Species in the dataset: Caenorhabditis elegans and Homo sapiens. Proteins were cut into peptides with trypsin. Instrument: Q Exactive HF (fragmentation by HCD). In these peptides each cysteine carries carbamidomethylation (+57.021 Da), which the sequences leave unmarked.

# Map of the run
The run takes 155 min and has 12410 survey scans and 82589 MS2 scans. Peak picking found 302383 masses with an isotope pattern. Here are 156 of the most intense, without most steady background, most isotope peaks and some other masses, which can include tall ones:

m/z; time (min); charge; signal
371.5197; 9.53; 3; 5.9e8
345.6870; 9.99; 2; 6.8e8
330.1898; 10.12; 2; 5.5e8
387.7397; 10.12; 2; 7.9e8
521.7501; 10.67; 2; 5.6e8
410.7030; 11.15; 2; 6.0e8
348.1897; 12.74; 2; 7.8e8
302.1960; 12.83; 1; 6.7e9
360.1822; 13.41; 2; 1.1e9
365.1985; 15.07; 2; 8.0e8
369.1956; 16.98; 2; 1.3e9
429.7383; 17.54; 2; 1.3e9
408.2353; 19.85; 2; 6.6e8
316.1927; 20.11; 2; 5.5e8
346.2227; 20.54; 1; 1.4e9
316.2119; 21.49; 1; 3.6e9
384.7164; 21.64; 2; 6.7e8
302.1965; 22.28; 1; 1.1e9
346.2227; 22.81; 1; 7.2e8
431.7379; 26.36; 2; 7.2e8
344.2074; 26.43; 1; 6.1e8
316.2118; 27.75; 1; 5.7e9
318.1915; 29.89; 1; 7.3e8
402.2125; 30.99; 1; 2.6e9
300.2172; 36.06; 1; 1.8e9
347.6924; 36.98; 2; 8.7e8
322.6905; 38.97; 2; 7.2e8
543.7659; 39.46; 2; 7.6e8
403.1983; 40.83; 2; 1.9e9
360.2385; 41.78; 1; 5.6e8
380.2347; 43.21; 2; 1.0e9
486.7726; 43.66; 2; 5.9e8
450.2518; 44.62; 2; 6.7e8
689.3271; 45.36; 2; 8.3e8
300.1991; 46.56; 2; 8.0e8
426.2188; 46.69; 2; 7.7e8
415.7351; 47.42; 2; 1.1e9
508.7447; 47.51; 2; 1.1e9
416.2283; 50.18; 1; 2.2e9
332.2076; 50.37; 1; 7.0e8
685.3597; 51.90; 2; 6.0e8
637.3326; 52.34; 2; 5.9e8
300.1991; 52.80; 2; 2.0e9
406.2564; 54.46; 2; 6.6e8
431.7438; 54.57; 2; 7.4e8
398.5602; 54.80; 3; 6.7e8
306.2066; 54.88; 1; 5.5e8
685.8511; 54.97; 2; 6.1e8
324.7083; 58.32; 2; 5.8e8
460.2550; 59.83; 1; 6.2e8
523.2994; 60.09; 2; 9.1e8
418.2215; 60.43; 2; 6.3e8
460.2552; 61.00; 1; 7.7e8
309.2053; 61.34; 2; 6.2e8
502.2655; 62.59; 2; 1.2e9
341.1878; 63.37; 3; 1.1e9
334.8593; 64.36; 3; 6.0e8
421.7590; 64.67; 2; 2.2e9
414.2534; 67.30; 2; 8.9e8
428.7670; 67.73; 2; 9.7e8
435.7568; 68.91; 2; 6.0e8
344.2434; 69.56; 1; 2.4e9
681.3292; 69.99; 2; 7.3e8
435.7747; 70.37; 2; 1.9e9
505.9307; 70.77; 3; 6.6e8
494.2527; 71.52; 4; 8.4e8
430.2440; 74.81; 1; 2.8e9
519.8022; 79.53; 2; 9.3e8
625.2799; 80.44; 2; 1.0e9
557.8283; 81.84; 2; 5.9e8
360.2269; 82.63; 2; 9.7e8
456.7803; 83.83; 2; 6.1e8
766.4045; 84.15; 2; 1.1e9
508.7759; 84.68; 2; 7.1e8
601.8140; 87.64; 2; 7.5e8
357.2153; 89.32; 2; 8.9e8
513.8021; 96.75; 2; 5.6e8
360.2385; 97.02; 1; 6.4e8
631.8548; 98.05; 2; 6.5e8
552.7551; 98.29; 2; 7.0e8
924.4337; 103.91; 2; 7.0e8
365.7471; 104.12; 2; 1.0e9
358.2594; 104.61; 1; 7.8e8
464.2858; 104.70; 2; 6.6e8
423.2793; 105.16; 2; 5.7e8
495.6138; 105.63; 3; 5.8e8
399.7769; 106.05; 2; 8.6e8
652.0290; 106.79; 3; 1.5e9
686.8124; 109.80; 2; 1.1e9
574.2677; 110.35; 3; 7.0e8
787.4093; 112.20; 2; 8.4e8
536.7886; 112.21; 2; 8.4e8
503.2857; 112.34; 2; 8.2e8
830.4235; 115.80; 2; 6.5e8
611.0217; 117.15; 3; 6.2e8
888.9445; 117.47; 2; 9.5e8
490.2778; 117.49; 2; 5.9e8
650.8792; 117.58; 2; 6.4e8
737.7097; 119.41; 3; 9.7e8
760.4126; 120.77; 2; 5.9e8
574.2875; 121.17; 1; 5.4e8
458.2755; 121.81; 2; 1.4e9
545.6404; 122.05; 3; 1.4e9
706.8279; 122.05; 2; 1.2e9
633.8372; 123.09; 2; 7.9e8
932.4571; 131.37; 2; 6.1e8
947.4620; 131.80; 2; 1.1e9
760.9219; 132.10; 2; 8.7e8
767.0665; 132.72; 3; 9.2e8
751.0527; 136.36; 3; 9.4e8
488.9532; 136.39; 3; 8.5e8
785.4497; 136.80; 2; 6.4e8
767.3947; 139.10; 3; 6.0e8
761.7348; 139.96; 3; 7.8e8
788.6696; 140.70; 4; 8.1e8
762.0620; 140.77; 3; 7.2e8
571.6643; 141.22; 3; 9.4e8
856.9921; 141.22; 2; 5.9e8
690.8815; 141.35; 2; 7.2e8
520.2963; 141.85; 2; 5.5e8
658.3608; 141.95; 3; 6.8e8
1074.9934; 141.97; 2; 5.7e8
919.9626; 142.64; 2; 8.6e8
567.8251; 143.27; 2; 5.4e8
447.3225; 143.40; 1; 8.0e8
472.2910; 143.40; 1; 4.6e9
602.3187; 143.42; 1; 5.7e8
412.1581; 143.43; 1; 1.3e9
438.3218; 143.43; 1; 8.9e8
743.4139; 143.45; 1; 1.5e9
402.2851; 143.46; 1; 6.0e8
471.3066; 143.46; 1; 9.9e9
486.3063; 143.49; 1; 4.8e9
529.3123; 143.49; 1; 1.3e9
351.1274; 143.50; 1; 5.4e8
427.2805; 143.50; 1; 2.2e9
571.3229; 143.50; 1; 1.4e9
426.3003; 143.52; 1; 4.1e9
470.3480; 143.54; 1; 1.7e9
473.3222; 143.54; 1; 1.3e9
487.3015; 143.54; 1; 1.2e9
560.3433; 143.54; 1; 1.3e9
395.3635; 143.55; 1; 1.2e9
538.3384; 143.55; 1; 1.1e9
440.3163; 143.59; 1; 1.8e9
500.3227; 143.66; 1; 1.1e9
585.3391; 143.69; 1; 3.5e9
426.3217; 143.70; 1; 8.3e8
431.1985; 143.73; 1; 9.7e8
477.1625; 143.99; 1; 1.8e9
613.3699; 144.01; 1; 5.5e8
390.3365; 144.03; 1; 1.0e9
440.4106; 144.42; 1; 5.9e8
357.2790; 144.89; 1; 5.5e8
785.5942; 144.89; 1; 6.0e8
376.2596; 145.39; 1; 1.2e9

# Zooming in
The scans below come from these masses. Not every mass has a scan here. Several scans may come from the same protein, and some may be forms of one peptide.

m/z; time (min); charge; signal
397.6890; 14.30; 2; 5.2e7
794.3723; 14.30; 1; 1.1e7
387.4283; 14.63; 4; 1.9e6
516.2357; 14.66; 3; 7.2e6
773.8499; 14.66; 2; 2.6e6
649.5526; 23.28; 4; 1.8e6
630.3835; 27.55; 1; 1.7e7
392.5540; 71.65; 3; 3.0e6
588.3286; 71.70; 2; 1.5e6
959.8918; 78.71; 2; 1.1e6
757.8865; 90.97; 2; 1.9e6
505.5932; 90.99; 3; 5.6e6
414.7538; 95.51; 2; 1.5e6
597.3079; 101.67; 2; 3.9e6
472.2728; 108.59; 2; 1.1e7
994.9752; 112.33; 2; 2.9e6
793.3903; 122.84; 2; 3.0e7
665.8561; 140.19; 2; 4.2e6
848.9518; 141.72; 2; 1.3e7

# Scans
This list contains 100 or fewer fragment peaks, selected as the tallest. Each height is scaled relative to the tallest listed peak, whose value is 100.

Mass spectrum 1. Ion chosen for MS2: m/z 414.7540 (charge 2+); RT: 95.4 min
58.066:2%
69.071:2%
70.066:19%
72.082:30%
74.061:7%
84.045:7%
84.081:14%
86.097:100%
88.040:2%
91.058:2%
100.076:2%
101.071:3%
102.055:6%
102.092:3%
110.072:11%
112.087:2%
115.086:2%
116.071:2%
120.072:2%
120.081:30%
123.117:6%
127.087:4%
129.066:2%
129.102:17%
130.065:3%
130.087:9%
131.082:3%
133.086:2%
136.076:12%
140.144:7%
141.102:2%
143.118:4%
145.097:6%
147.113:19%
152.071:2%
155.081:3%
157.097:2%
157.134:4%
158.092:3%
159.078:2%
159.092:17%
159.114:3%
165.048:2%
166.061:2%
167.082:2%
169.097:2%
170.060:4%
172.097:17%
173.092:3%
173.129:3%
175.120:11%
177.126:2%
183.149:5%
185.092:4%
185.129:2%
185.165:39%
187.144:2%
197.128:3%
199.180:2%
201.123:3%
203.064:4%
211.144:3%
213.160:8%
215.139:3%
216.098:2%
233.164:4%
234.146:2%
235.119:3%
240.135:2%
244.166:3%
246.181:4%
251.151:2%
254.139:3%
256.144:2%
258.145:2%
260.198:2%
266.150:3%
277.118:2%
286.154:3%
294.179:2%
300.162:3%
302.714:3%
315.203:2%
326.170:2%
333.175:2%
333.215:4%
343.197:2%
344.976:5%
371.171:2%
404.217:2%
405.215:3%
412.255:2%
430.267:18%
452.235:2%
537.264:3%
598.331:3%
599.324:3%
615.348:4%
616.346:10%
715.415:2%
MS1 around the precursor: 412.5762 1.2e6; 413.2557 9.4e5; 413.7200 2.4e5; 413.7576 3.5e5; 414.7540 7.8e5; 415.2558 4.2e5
Sequences that fit: {"LVWPSVK": "99%"}
Fragment assignments: 70.066 immonium P; 72.082 immonium V; 84.081 immonium K-NH3; 86.097 immonium L/I; 129.102 y1-H2O; 130.087 y1-NH3; 147.113 y1; 157.097 internal-PS-CO; 159.092 immonium W; 167.082 internal-PS-H2O; 185.092 internal-PS; 185.165 a2; 213.160 b2; 246.181 y2; 286.154 internal-VW; 300.162 y5-NH3^2; 315.203 y3-H2O; 333.215 y3; 371.171 internal-WPS; 412.255 y4-H2O; 430.267 y4; 598.331 y5-H2O; 599.324 y5-NH3; 616.346 y5; 715.415 y6

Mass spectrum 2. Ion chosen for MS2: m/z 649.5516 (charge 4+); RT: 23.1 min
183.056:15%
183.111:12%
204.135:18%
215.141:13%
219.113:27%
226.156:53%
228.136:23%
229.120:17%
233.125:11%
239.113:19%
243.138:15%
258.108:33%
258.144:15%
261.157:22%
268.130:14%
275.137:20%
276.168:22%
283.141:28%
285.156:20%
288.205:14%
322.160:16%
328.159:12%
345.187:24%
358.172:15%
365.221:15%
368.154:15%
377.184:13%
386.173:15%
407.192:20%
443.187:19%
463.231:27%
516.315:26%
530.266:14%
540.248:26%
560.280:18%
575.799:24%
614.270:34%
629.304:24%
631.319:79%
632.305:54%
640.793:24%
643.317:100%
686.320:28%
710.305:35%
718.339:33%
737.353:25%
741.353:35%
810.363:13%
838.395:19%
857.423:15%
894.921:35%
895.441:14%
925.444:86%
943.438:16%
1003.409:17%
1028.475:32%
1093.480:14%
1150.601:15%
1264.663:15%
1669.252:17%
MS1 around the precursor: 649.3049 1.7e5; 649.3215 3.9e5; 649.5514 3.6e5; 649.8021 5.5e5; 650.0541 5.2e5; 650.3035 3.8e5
Sequences that fit: none found

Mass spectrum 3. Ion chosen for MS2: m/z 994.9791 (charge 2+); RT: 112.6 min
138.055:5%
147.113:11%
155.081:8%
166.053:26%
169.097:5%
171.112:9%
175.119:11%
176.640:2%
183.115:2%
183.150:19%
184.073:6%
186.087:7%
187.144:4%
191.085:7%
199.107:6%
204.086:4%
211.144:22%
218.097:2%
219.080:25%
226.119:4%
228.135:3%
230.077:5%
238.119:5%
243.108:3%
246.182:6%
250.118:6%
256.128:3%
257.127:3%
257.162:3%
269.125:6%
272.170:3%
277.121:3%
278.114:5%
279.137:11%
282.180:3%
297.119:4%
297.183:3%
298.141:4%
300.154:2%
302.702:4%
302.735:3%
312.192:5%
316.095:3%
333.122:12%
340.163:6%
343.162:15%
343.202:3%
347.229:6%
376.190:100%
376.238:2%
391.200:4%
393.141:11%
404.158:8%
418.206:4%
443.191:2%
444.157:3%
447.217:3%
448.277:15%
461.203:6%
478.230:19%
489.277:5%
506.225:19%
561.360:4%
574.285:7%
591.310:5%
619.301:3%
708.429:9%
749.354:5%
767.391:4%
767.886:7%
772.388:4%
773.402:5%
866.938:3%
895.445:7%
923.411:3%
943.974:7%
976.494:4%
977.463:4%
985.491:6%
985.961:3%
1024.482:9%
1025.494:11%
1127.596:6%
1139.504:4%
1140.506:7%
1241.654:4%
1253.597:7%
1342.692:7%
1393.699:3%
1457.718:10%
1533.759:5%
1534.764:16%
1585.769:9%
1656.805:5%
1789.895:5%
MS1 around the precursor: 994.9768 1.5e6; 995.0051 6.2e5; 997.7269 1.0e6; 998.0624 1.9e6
Sequences that fit: {"M(+15.99)ANAGADTNGSQFFITTVK": "99%"}
Fragment assignments: 147.113 y1; 155.081 b2-CH4SO; 191.085 a2; 219.080 b2; 243.108 internal-NAG; 246.182 y2; 269.125 b3-CH4SO; 316.095 b3-NH3; 333.122 b3; 340.163 b4-CH4SO; 347.229 y3; 404.158 b4; 444.157 b5-NH3; 448.277 y4; 561.360 y5; 708.429 y6; 985.961 prec-H2O^2; 1127.596 y10; 1241.654 y11; 1342.692 y12; 1457.718 y13; 1585.769 y15; 1656.805 y16

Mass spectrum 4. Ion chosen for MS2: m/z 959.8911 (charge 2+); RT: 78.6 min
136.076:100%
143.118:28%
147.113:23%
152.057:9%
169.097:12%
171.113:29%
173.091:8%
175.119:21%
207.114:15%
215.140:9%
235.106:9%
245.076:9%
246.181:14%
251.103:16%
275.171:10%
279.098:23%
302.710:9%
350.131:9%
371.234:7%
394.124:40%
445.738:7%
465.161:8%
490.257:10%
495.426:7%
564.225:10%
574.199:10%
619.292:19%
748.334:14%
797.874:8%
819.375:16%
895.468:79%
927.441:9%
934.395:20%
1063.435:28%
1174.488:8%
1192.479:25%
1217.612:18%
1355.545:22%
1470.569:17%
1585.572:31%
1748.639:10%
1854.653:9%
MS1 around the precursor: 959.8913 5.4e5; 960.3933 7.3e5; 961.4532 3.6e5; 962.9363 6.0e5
Sequences that fit: {"VAYDDYEEDAEEDEVK": "99%"}
Fragment assignments: 136.076 immonium Y; 143.118 a2; 147.113 y1; 171.113 b2; 207.114 internal-AY-CO; 235.106 internal-AY; 245.076 internal-ED; 246.181 y2; 251.103 internal-YD-CO; 279.098 internal-YD; 350.131 internal-AYD; 394.124 internal-YDD; 465.161 internal-AYDD; 490.257 y4; 564.225 b5; 619.292 y5; 748.334 y6; 819.375 y7; 934.395 y8; 1063.435 y9; 1174.488 y10-H2O; 1192.479 y10; 1355.545 y11; 1470.569 y12; 1585.572 y13; 1748.639 y14

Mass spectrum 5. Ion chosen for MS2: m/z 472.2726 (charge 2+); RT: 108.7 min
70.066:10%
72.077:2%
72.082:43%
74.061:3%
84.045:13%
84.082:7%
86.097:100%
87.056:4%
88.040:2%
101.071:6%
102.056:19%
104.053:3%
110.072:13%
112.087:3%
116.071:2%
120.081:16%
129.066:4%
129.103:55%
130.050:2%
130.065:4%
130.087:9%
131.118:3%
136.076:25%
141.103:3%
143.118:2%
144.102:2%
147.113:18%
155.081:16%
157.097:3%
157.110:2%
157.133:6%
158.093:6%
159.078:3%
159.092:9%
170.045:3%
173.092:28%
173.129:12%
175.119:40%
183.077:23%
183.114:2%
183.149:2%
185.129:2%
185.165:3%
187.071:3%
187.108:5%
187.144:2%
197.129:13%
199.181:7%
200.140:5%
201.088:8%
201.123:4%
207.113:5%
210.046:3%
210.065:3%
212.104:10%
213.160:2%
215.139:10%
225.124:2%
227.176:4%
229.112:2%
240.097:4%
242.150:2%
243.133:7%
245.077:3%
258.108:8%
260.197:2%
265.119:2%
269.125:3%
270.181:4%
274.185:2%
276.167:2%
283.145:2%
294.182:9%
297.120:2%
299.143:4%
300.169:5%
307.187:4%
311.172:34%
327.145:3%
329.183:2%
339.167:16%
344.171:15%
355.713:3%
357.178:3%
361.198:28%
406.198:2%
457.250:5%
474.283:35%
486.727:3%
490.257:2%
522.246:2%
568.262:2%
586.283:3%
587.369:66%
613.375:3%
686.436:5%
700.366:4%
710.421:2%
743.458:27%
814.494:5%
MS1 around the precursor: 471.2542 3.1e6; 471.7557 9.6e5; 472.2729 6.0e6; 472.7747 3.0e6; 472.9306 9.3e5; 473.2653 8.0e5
Sequences that fit: {"EAGVLLWR": "99%"}
Fragment assignments: 72.082 immonium V; 84.045 immonium E-H2O; 86.097 immonium L/I; 101.071 internal-AG-CO; 102.056 a1; 112.087 immonium R-NH3; 129.066 internal-AG; 129.103 internal-GV-CO; 157.097 internal-GV; 157.110 y1-H2O; 158.093 y1-NH3; 159.092 immonium W; 173.092 a2; 175.119 y1; 183.077 b2-H2O; 185.165 internal-VL-CO; 199.181 internal-LL-CO; 201.088 b2; 213.160 internal-VL; 227.176 internal-LL; 240.097 b3-H2O; 258.108 b3; 270.181 internal-GVL; 300.169 internal-LW; 329.183 a4; 339.167 b4-H2O; 344.171 y2-NH3; 357.178 b4; 361.198 y2; 474.283 y3; 587.369 y4; 686.436 y5; 743.458 y6; 814.494 y7

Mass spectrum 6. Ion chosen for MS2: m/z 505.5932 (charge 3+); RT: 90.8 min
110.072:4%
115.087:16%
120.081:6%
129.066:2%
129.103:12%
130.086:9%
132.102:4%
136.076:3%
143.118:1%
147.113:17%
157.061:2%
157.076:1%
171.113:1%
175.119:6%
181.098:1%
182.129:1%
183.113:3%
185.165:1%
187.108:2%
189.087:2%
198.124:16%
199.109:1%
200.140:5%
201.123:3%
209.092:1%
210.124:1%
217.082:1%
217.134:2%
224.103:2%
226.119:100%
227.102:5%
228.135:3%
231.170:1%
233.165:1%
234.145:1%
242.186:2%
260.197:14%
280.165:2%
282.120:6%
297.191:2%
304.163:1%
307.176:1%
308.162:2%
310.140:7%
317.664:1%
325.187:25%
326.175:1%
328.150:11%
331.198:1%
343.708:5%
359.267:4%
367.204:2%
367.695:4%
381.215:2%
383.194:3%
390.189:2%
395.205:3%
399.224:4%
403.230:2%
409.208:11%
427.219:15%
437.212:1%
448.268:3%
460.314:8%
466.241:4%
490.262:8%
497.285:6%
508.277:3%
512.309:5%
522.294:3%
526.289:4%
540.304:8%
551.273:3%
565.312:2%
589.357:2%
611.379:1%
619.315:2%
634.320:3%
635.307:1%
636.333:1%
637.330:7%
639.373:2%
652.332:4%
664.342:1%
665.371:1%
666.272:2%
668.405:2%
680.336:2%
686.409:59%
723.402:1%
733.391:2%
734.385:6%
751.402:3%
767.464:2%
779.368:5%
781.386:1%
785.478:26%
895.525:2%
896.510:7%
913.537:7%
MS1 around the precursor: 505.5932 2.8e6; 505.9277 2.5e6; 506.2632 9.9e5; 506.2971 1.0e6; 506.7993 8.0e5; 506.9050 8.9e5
Sequences that fit: {"SGHIAVDTPFSVER": "90%"}
Fragment assignments: 110.072 immonium H; 120.081 immonium F; 175.119 y1; 282.120 b3; 304.163 y2; 367.695 y6^2; 395.205 b4; 403.230 y3; 466.241 b5; 490.262 y4; 565.312 b6; 619.315 y5-H2O; 637.330 y5; 680.336 b7; 734.385 y6; 781.386 b8

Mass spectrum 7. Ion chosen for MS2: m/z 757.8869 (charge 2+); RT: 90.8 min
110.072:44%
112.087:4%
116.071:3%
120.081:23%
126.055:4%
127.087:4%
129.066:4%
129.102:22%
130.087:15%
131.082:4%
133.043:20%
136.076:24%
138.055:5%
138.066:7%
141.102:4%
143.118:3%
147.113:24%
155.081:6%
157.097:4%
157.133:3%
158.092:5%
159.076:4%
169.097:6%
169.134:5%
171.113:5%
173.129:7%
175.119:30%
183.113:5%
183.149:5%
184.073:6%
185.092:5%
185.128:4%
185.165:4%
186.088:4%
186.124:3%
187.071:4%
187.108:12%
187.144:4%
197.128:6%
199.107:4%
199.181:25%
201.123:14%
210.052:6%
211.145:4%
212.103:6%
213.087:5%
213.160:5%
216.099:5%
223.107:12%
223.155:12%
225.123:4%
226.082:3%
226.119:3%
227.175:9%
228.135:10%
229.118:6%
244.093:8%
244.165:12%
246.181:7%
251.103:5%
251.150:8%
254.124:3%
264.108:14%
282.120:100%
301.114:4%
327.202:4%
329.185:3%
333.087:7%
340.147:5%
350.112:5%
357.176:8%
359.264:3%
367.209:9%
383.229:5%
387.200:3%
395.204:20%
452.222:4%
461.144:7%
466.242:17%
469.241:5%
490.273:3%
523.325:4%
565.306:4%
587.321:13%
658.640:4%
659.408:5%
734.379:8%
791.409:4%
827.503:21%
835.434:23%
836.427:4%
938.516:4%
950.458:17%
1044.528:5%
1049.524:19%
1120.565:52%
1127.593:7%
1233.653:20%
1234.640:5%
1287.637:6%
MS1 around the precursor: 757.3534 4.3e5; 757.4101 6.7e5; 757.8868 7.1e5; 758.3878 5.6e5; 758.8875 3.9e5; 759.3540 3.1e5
The same neutral mass as scan 6, in a different charge state and at about the same time. Shared peaks include scan 6's b3, b4, b5, b6, y1 and y6.
Sequences that fit: {"SGHIAVDTPFSVER": "99%"}
Fragment assignments: 110.072 immonium H; 112.087 immonium R-NH3; 120.081 immonium F; 143.118 internal-AV-CO; 157.133 internal-IA-CO; 158.092 y1-NH3; 169.097 internal-SV-H2O; 171.113 internal-AV; 175.119 y1; 185.128 internal-IA; 187.108 internal-SV; 199.107 internal-TP; 201.123 internal-VE-CO; 223.155 internal-HI-CO; 229.118 internal-VE; 251.150 internal-HI; 254.124 a3; 264.108 b3-H2O; 282.120 b3; 367.209 a4; 395.204 b4; 466.242 b5; 565.306 b6; 734.379 y6; 835.434 y7; 950.458 y8; 1049.524 y9; 1120.565 y10; 1233.653 y11

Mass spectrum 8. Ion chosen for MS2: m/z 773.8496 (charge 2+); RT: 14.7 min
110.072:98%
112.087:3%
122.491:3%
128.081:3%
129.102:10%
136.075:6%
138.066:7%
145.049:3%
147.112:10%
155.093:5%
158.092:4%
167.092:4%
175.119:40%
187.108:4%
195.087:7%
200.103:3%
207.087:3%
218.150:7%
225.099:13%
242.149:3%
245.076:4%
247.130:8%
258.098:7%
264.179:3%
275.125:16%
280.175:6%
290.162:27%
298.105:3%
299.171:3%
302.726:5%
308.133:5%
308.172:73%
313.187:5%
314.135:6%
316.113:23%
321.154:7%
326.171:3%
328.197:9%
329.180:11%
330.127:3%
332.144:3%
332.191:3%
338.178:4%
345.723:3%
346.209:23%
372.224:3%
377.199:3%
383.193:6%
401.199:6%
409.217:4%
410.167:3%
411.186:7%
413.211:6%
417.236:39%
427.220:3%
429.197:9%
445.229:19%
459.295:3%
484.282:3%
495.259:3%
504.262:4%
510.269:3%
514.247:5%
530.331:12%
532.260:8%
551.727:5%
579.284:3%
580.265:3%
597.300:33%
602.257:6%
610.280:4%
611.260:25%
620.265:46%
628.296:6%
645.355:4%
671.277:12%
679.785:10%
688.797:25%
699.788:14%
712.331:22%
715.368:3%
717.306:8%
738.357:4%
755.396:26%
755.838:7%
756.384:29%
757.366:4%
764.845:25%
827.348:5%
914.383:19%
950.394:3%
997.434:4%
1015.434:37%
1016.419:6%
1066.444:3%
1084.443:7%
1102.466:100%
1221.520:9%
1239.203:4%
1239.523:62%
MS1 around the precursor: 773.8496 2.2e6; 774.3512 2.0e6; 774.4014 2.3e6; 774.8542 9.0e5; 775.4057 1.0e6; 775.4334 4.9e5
Sequences that fit: {"LGHHSTSDDSTAYR": "99%"}
Fragment assignments: 110.072 immonium H; 112.087 immonium R-NH3; 136.075 immonium Y; 158.092 y1-NH3; 167.092 internal-GH-CO; 175.119 y1; 195.087 internal-GH; 207.087 internal-HS-H2O; 225.099 internal-HS; 247.130 internal-HH-CO; 275.125 internal-HH; 280.175 a3; 290.162 b3-H2O; 308.172 b3; 321.154 y2-NH3; 332.144 internal-GHH; 338.178 y2; 409.217 y3; 417.236 a4; 427.220 b4-H2O; 445.229 b4; 510.269 y4; 514.247 b5-H2O; 532.260 b5; 551.727 y10^2; 579.284 y5-H2O; 580.265 y5-NH3; 597.300 y5; 611.260 y11-H2O^2; 620.265 y11^2; 679.785 y12-H2O^2; 688.797 y12^2; 712.331 y6; 717.306 y13^2; 764.845 prec-H2O^2; 827.348 y7; 914.383 y8; 950.394 b9; 997.434 y9-H2O; 1015.434 y9; 1084.443 y10-H2O; 1102.466 y10; 1221.520 y11-H2O; 1239.523 y11

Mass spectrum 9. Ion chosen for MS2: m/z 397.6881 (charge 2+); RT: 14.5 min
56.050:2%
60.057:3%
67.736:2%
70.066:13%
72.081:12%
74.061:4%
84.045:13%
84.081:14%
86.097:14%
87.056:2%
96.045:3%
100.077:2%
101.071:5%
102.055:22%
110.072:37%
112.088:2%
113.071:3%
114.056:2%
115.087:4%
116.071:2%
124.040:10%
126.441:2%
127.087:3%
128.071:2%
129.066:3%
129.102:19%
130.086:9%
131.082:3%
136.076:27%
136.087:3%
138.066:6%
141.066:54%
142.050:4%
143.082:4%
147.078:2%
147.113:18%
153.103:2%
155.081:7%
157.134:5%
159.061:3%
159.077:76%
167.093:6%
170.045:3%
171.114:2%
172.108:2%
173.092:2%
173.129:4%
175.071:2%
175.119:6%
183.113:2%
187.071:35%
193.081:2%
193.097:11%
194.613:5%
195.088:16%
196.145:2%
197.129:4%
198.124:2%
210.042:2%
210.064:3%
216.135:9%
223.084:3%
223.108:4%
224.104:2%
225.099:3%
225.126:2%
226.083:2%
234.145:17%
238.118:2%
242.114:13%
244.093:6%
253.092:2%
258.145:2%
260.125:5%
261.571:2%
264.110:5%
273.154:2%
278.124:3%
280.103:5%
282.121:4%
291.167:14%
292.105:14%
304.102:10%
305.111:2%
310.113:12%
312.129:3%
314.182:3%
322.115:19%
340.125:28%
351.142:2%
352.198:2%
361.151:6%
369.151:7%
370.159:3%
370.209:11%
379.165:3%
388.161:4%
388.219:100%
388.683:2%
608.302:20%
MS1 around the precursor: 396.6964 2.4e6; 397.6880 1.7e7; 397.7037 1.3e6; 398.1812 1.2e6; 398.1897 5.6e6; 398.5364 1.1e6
Sequences that fit: {"GEGYPGSK": "90%"}
Fragment assignments: 70.066 immonium P; 84.045 immonium E-H2O; 84.081 immonium K-NH3; 102.055 immonium E; 127.087 internal-PG-CO; 129.102 y1-H2O; 130.086 y1-NH3; 136.076 immonium Y; 147.113 y1; 155.081 internal-PG; 159.077 a2; 187.071 b2; 194.613 y4^2; 216.135 y2-H2O; 224.104 internal-PGS-H2O; 226.083 b3-H2O; 234.145 y2; 242.114 internal-PGS; 244.093 b3; 273.154 y3-H2O; 291.167 y3; 370.209 y4-H2O; 388.219 y4; 388.683 prec-H2O^2; 608.302 y6

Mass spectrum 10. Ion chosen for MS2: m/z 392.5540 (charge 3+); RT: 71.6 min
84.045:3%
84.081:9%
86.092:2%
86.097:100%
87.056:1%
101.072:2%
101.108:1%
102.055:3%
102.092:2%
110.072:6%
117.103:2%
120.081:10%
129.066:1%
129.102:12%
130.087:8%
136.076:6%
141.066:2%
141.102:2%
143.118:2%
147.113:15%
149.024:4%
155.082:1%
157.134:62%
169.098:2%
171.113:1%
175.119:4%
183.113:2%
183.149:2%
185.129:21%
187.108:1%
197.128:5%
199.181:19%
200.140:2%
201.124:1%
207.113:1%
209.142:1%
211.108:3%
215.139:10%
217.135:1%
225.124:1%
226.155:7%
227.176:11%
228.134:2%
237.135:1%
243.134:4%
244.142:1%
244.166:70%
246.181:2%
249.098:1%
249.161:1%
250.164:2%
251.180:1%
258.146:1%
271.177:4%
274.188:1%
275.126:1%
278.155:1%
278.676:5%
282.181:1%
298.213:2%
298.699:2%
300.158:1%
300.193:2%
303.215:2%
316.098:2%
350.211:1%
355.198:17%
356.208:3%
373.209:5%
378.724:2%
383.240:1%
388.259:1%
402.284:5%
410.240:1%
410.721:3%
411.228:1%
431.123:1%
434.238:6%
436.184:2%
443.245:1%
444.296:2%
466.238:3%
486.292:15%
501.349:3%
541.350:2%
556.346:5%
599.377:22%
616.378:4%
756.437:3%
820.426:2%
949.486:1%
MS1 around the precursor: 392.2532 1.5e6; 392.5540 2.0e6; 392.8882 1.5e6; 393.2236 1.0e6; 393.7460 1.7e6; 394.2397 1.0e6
Sequences that fit: {"ILEGM(+15.99)DVVRK": "99%"}
Fragment assignments: 84.045 immonium E-H2O; 84.081 immonium K-NH3; 86.097 immonium L/I; 101.108 immonium K; 102.055 immonium E; 129.102 y1-H2O; 130.087 y1-NH3; 147.113 y1; 199.181 a2; 227.176 b2; 251.180 y4^2; 300.158 internal-LEG; 303.215 y2; 373.209 y6-H2O^2; 378.724 y7-CH4SO^2; 402.284 y3; 410.721 y7^2; 466.238 y8-H2O^2; 501.349 y4; 616.378 y5; 756.437 y7-CH4SO; 949.486 y8

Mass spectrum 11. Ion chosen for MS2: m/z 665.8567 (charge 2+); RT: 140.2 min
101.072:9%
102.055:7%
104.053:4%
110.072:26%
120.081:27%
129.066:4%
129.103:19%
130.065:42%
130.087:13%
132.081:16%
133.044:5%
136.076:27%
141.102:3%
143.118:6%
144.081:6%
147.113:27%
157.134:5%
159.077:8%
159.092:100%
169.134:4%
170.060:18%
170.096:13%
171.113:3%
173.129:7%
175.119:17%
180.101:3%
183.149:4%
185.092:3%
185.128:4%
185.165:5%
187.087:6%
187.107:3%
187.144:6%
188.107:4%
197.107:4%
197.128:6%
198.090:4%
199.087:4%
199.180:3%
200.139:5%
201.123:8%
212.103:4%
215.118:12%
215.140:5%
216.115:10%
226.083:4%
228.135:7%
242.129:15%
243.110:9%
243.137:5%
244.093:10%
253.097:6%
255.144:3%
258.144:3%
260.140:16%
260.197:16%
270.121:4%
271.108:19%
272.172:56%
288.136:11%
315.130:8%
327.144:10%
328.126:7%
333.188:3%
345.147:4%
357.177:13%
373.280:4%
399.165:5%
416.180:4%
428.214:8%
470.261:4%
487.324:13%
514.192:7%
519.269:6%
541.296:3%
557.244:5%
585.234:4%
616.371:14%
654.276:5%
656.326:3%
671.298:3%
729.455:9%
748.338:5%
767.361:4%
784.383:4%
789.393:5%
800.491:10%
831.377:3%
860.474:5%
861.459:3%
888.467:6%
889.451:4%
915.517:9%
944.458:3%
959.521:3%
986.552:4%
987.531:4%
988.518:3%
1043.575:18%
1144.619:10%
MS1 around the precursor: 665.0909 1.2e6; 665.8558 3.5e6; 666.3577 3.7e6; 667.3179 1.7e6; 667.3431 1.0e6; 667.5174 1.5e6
Sequences that fit: {"WTGADAIENIIK": "99%"}
Fragment assignments: 102.055 immonium E; 129.103 y1-H2O; 130.087 y1-NH3; 147.113 y1; 159.092 immonium W; 244.093 internal-GAD; 260.140 a2; 260.197 y2; 270.121 b2-H2O; 288.136 b2; 315.130 internal-GADA; 327.144 b3-H2O; 357.177 internal-IEN; 373.280 y3; 428.214 internal-AIEN; 470.261 internal-IENI; 487.324 y4; 616.371 y5; 729.455 y6; 800.491 y7; 915.517 y8; 986.552 y9; 1043.575 y10; 1144.619 y11

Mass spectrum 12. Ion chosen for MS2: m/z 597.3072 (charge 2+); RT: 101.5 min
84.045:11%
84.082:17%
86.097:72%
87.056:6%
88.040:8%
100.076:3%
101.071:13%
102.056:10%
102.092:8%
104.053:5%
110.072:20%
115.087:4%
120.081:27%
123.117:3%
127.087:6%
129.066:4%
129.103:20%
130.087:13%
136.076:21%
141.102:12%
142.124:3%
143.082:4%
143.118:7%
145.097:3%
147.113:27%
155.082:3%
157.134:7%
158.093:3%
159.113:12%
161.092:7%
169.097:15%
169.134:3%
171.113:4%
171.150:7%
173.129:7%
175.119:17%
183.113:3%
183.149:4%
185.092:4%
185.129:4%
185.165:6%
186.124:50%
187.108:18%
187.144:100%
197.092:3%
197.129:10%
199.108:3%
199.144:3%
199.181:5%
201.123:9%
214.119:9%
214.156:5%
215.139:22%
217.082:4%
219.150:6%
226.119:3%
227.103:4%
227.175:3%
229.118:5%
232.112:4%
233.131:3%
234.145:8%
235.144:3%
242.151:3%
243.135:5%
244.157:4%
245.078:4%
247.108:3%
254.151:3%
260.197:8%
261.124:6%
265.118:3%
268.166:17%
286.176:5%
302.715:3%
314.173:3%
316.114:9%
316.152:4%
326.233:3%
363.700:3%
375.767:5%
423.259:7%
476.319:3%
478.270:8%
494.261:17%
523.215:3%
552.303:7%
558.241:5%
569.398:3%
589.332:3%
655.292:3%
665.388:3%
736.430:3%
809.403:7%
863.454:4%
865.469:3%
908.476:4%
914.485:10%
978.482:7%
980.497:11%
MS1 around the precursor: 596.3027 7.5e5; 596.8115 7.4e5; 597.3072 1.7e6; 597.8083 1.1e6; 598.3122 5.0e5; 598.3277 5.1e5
Sequences that fit: {"NVDEAIEYLK": "99%"}
Fragment assignments: 84.045 immonium E-H2O; 84.082 immonium K-NH3; 86.097 immonium L/I; 87.056 a1; 88.040 immonium D; 102.056 immonium E; 129.103 y1-H2O; 130.087 y1-NH3; 136.076 immonium Y; 147.113 y1; 186.124 a2; 197.092 b2-NH3; 214.119 b2; 260.197 y2; 314.173 internal-EAI; 316.114 internal-DEA; 423.259 y3; 552.303 y4; 665.388 y5; 736.430 y6; 865.469 y7; 980.497 y8

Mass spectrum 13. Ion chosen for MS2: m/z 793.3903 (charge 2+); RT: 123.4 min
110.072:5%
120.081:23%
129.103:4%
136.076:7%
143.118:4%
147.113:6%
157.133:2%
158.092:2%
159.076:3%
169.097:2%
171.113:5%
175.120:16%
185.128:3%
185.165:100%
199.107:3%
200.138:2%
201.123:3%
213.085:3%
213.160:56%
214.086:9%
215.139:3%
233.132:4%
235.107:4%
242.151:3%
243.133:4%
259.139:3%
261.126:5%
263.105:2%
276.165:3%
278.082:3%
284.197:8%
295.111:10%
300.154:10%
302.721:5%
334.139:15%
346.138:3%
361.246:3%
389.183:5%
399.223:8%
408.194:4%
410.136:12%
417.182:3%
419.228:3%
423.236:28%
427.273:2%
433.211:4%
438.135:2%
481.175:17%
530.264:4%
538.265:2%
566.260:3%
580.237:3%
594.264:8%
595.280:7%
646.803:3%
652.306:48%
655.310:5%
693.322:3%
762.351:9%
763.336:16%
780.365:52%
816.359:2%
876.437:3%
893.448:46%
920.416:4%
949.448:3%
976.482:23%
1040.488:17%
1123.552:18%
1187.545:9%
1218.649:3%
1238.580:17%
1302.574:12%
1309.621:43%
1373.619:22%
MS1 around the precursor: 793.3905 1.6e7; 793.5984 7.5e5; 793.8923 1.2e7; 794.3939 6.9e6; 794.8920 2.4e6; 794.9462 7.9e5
Sequences that fit: {"VIADFM(+15.99)IQGGDFTR": "99%"}
Fragment assignments: 120.081 immonium F; 157.133 internal-IA-CO; 158.092 y1-NH3; 175.120 y1; 185.128 internal-IA; 185.165 a2; 213.160 b2; 233.132 internal-M(+15.99)I-CO; 235.107 internal-DF-CO; 242.151 internal-IQ; 259.139 y2-NH3; 261.126 internal-M(+15.99)I; 263.105 internal-DF; 276.165 y2; 284.197 b3; 295.111 internal-FM(+15.99); 300.154 internal-IAD; 334.139 internal-ADF; 389.183 internal-M(+15.99)IQ; 399.223 b4; 408.194 internal-FM(+15.99)I; 410.136 internal-DFM(+15.99); 423.236 y3; 481.175 internal-ADFM(+15.99); 538.265 y4; 595.280 y5; 652.306 y6; 693.322 b6; 762.351 y7-H2O; 763.336 y7-NH3; 780.365 y7; 893.448 y8; 976.482 y9-CH4SO; 1040.488 y9; 1123.552 y10-CH4SO; 1187.545 y10; 1238.580 y11-CH4SO; 1302.574 y11; 1309.621 y12-CH4SO; 1373.619 y12

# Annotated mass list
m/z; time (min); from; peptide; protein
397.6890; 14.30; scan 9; GEGYPGSK; cyn-5
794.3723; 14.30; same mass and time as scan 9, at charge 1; GEGYPGSK; cyn-5
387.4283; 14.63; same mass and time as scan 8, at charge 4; LGHHSTSDDSTAYR; bckd-1A
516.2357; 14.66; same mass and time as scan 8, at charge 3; LGHHSTSDDSTAYR; bckd-1A
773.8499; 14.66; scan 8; LGHHSTSDDSTAYR; bckd-1A
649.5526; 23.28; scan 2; no label; -
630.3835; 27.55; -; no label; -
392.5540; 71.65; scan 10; ILEGM(+15.99)DVVRK; cyn-5
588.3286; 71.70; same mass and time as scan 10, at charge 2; ILEGM(+15.99)DVVRK; cyn-5
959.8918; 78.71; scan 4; VAYDDYEEDAEEDEVK; F12F6.7
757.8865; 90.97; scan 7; SGHIAVDTPFSVER; cyn-5
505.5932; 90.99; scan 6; SGHIAVDTPFSVER; cyn-5
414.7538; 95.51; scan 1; LVWPSVK; F12F6.7
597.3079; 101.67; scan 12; NVDEAIEYLK; dhrs-4
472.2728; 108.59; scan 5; EAGVLLWR; bckd-1A
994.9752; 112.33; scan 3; M(+15.99)ANAGADTNGSQFFITTVK; cyn-5
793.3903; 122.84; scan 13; VIADFM(+15.99)IQGGDFTR; cyn-5
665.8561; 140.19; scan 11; WTGADAIENIIK; F12F6.7
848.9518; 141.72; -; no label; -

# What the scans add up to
- Scans 1, 4 and 11: 3 peptides of Probable DNA polymerase delta small subunit (F12F6.7, Q19366). These scans cover residues 101-116, 169-175 and 355-366 of its 451 residues.
- Scans 3, 6, 7, 9, 10 and 13: 5 peptides of Peptidyl-prolyl cis-trans isomerase 5 (cyn-5, P52013). These scans cover residues 70-77, 81-94, 125-143, 157-166 and 187-200 of its 204 residues.
- Scans 5 and 8: 2 peptides of 2-oxoisovalerate dehydrogenase subunit alpha, mitochondrial (bckd-1A, O45924). These scans cover residues 143-150 and 316-329 of its 431 residues.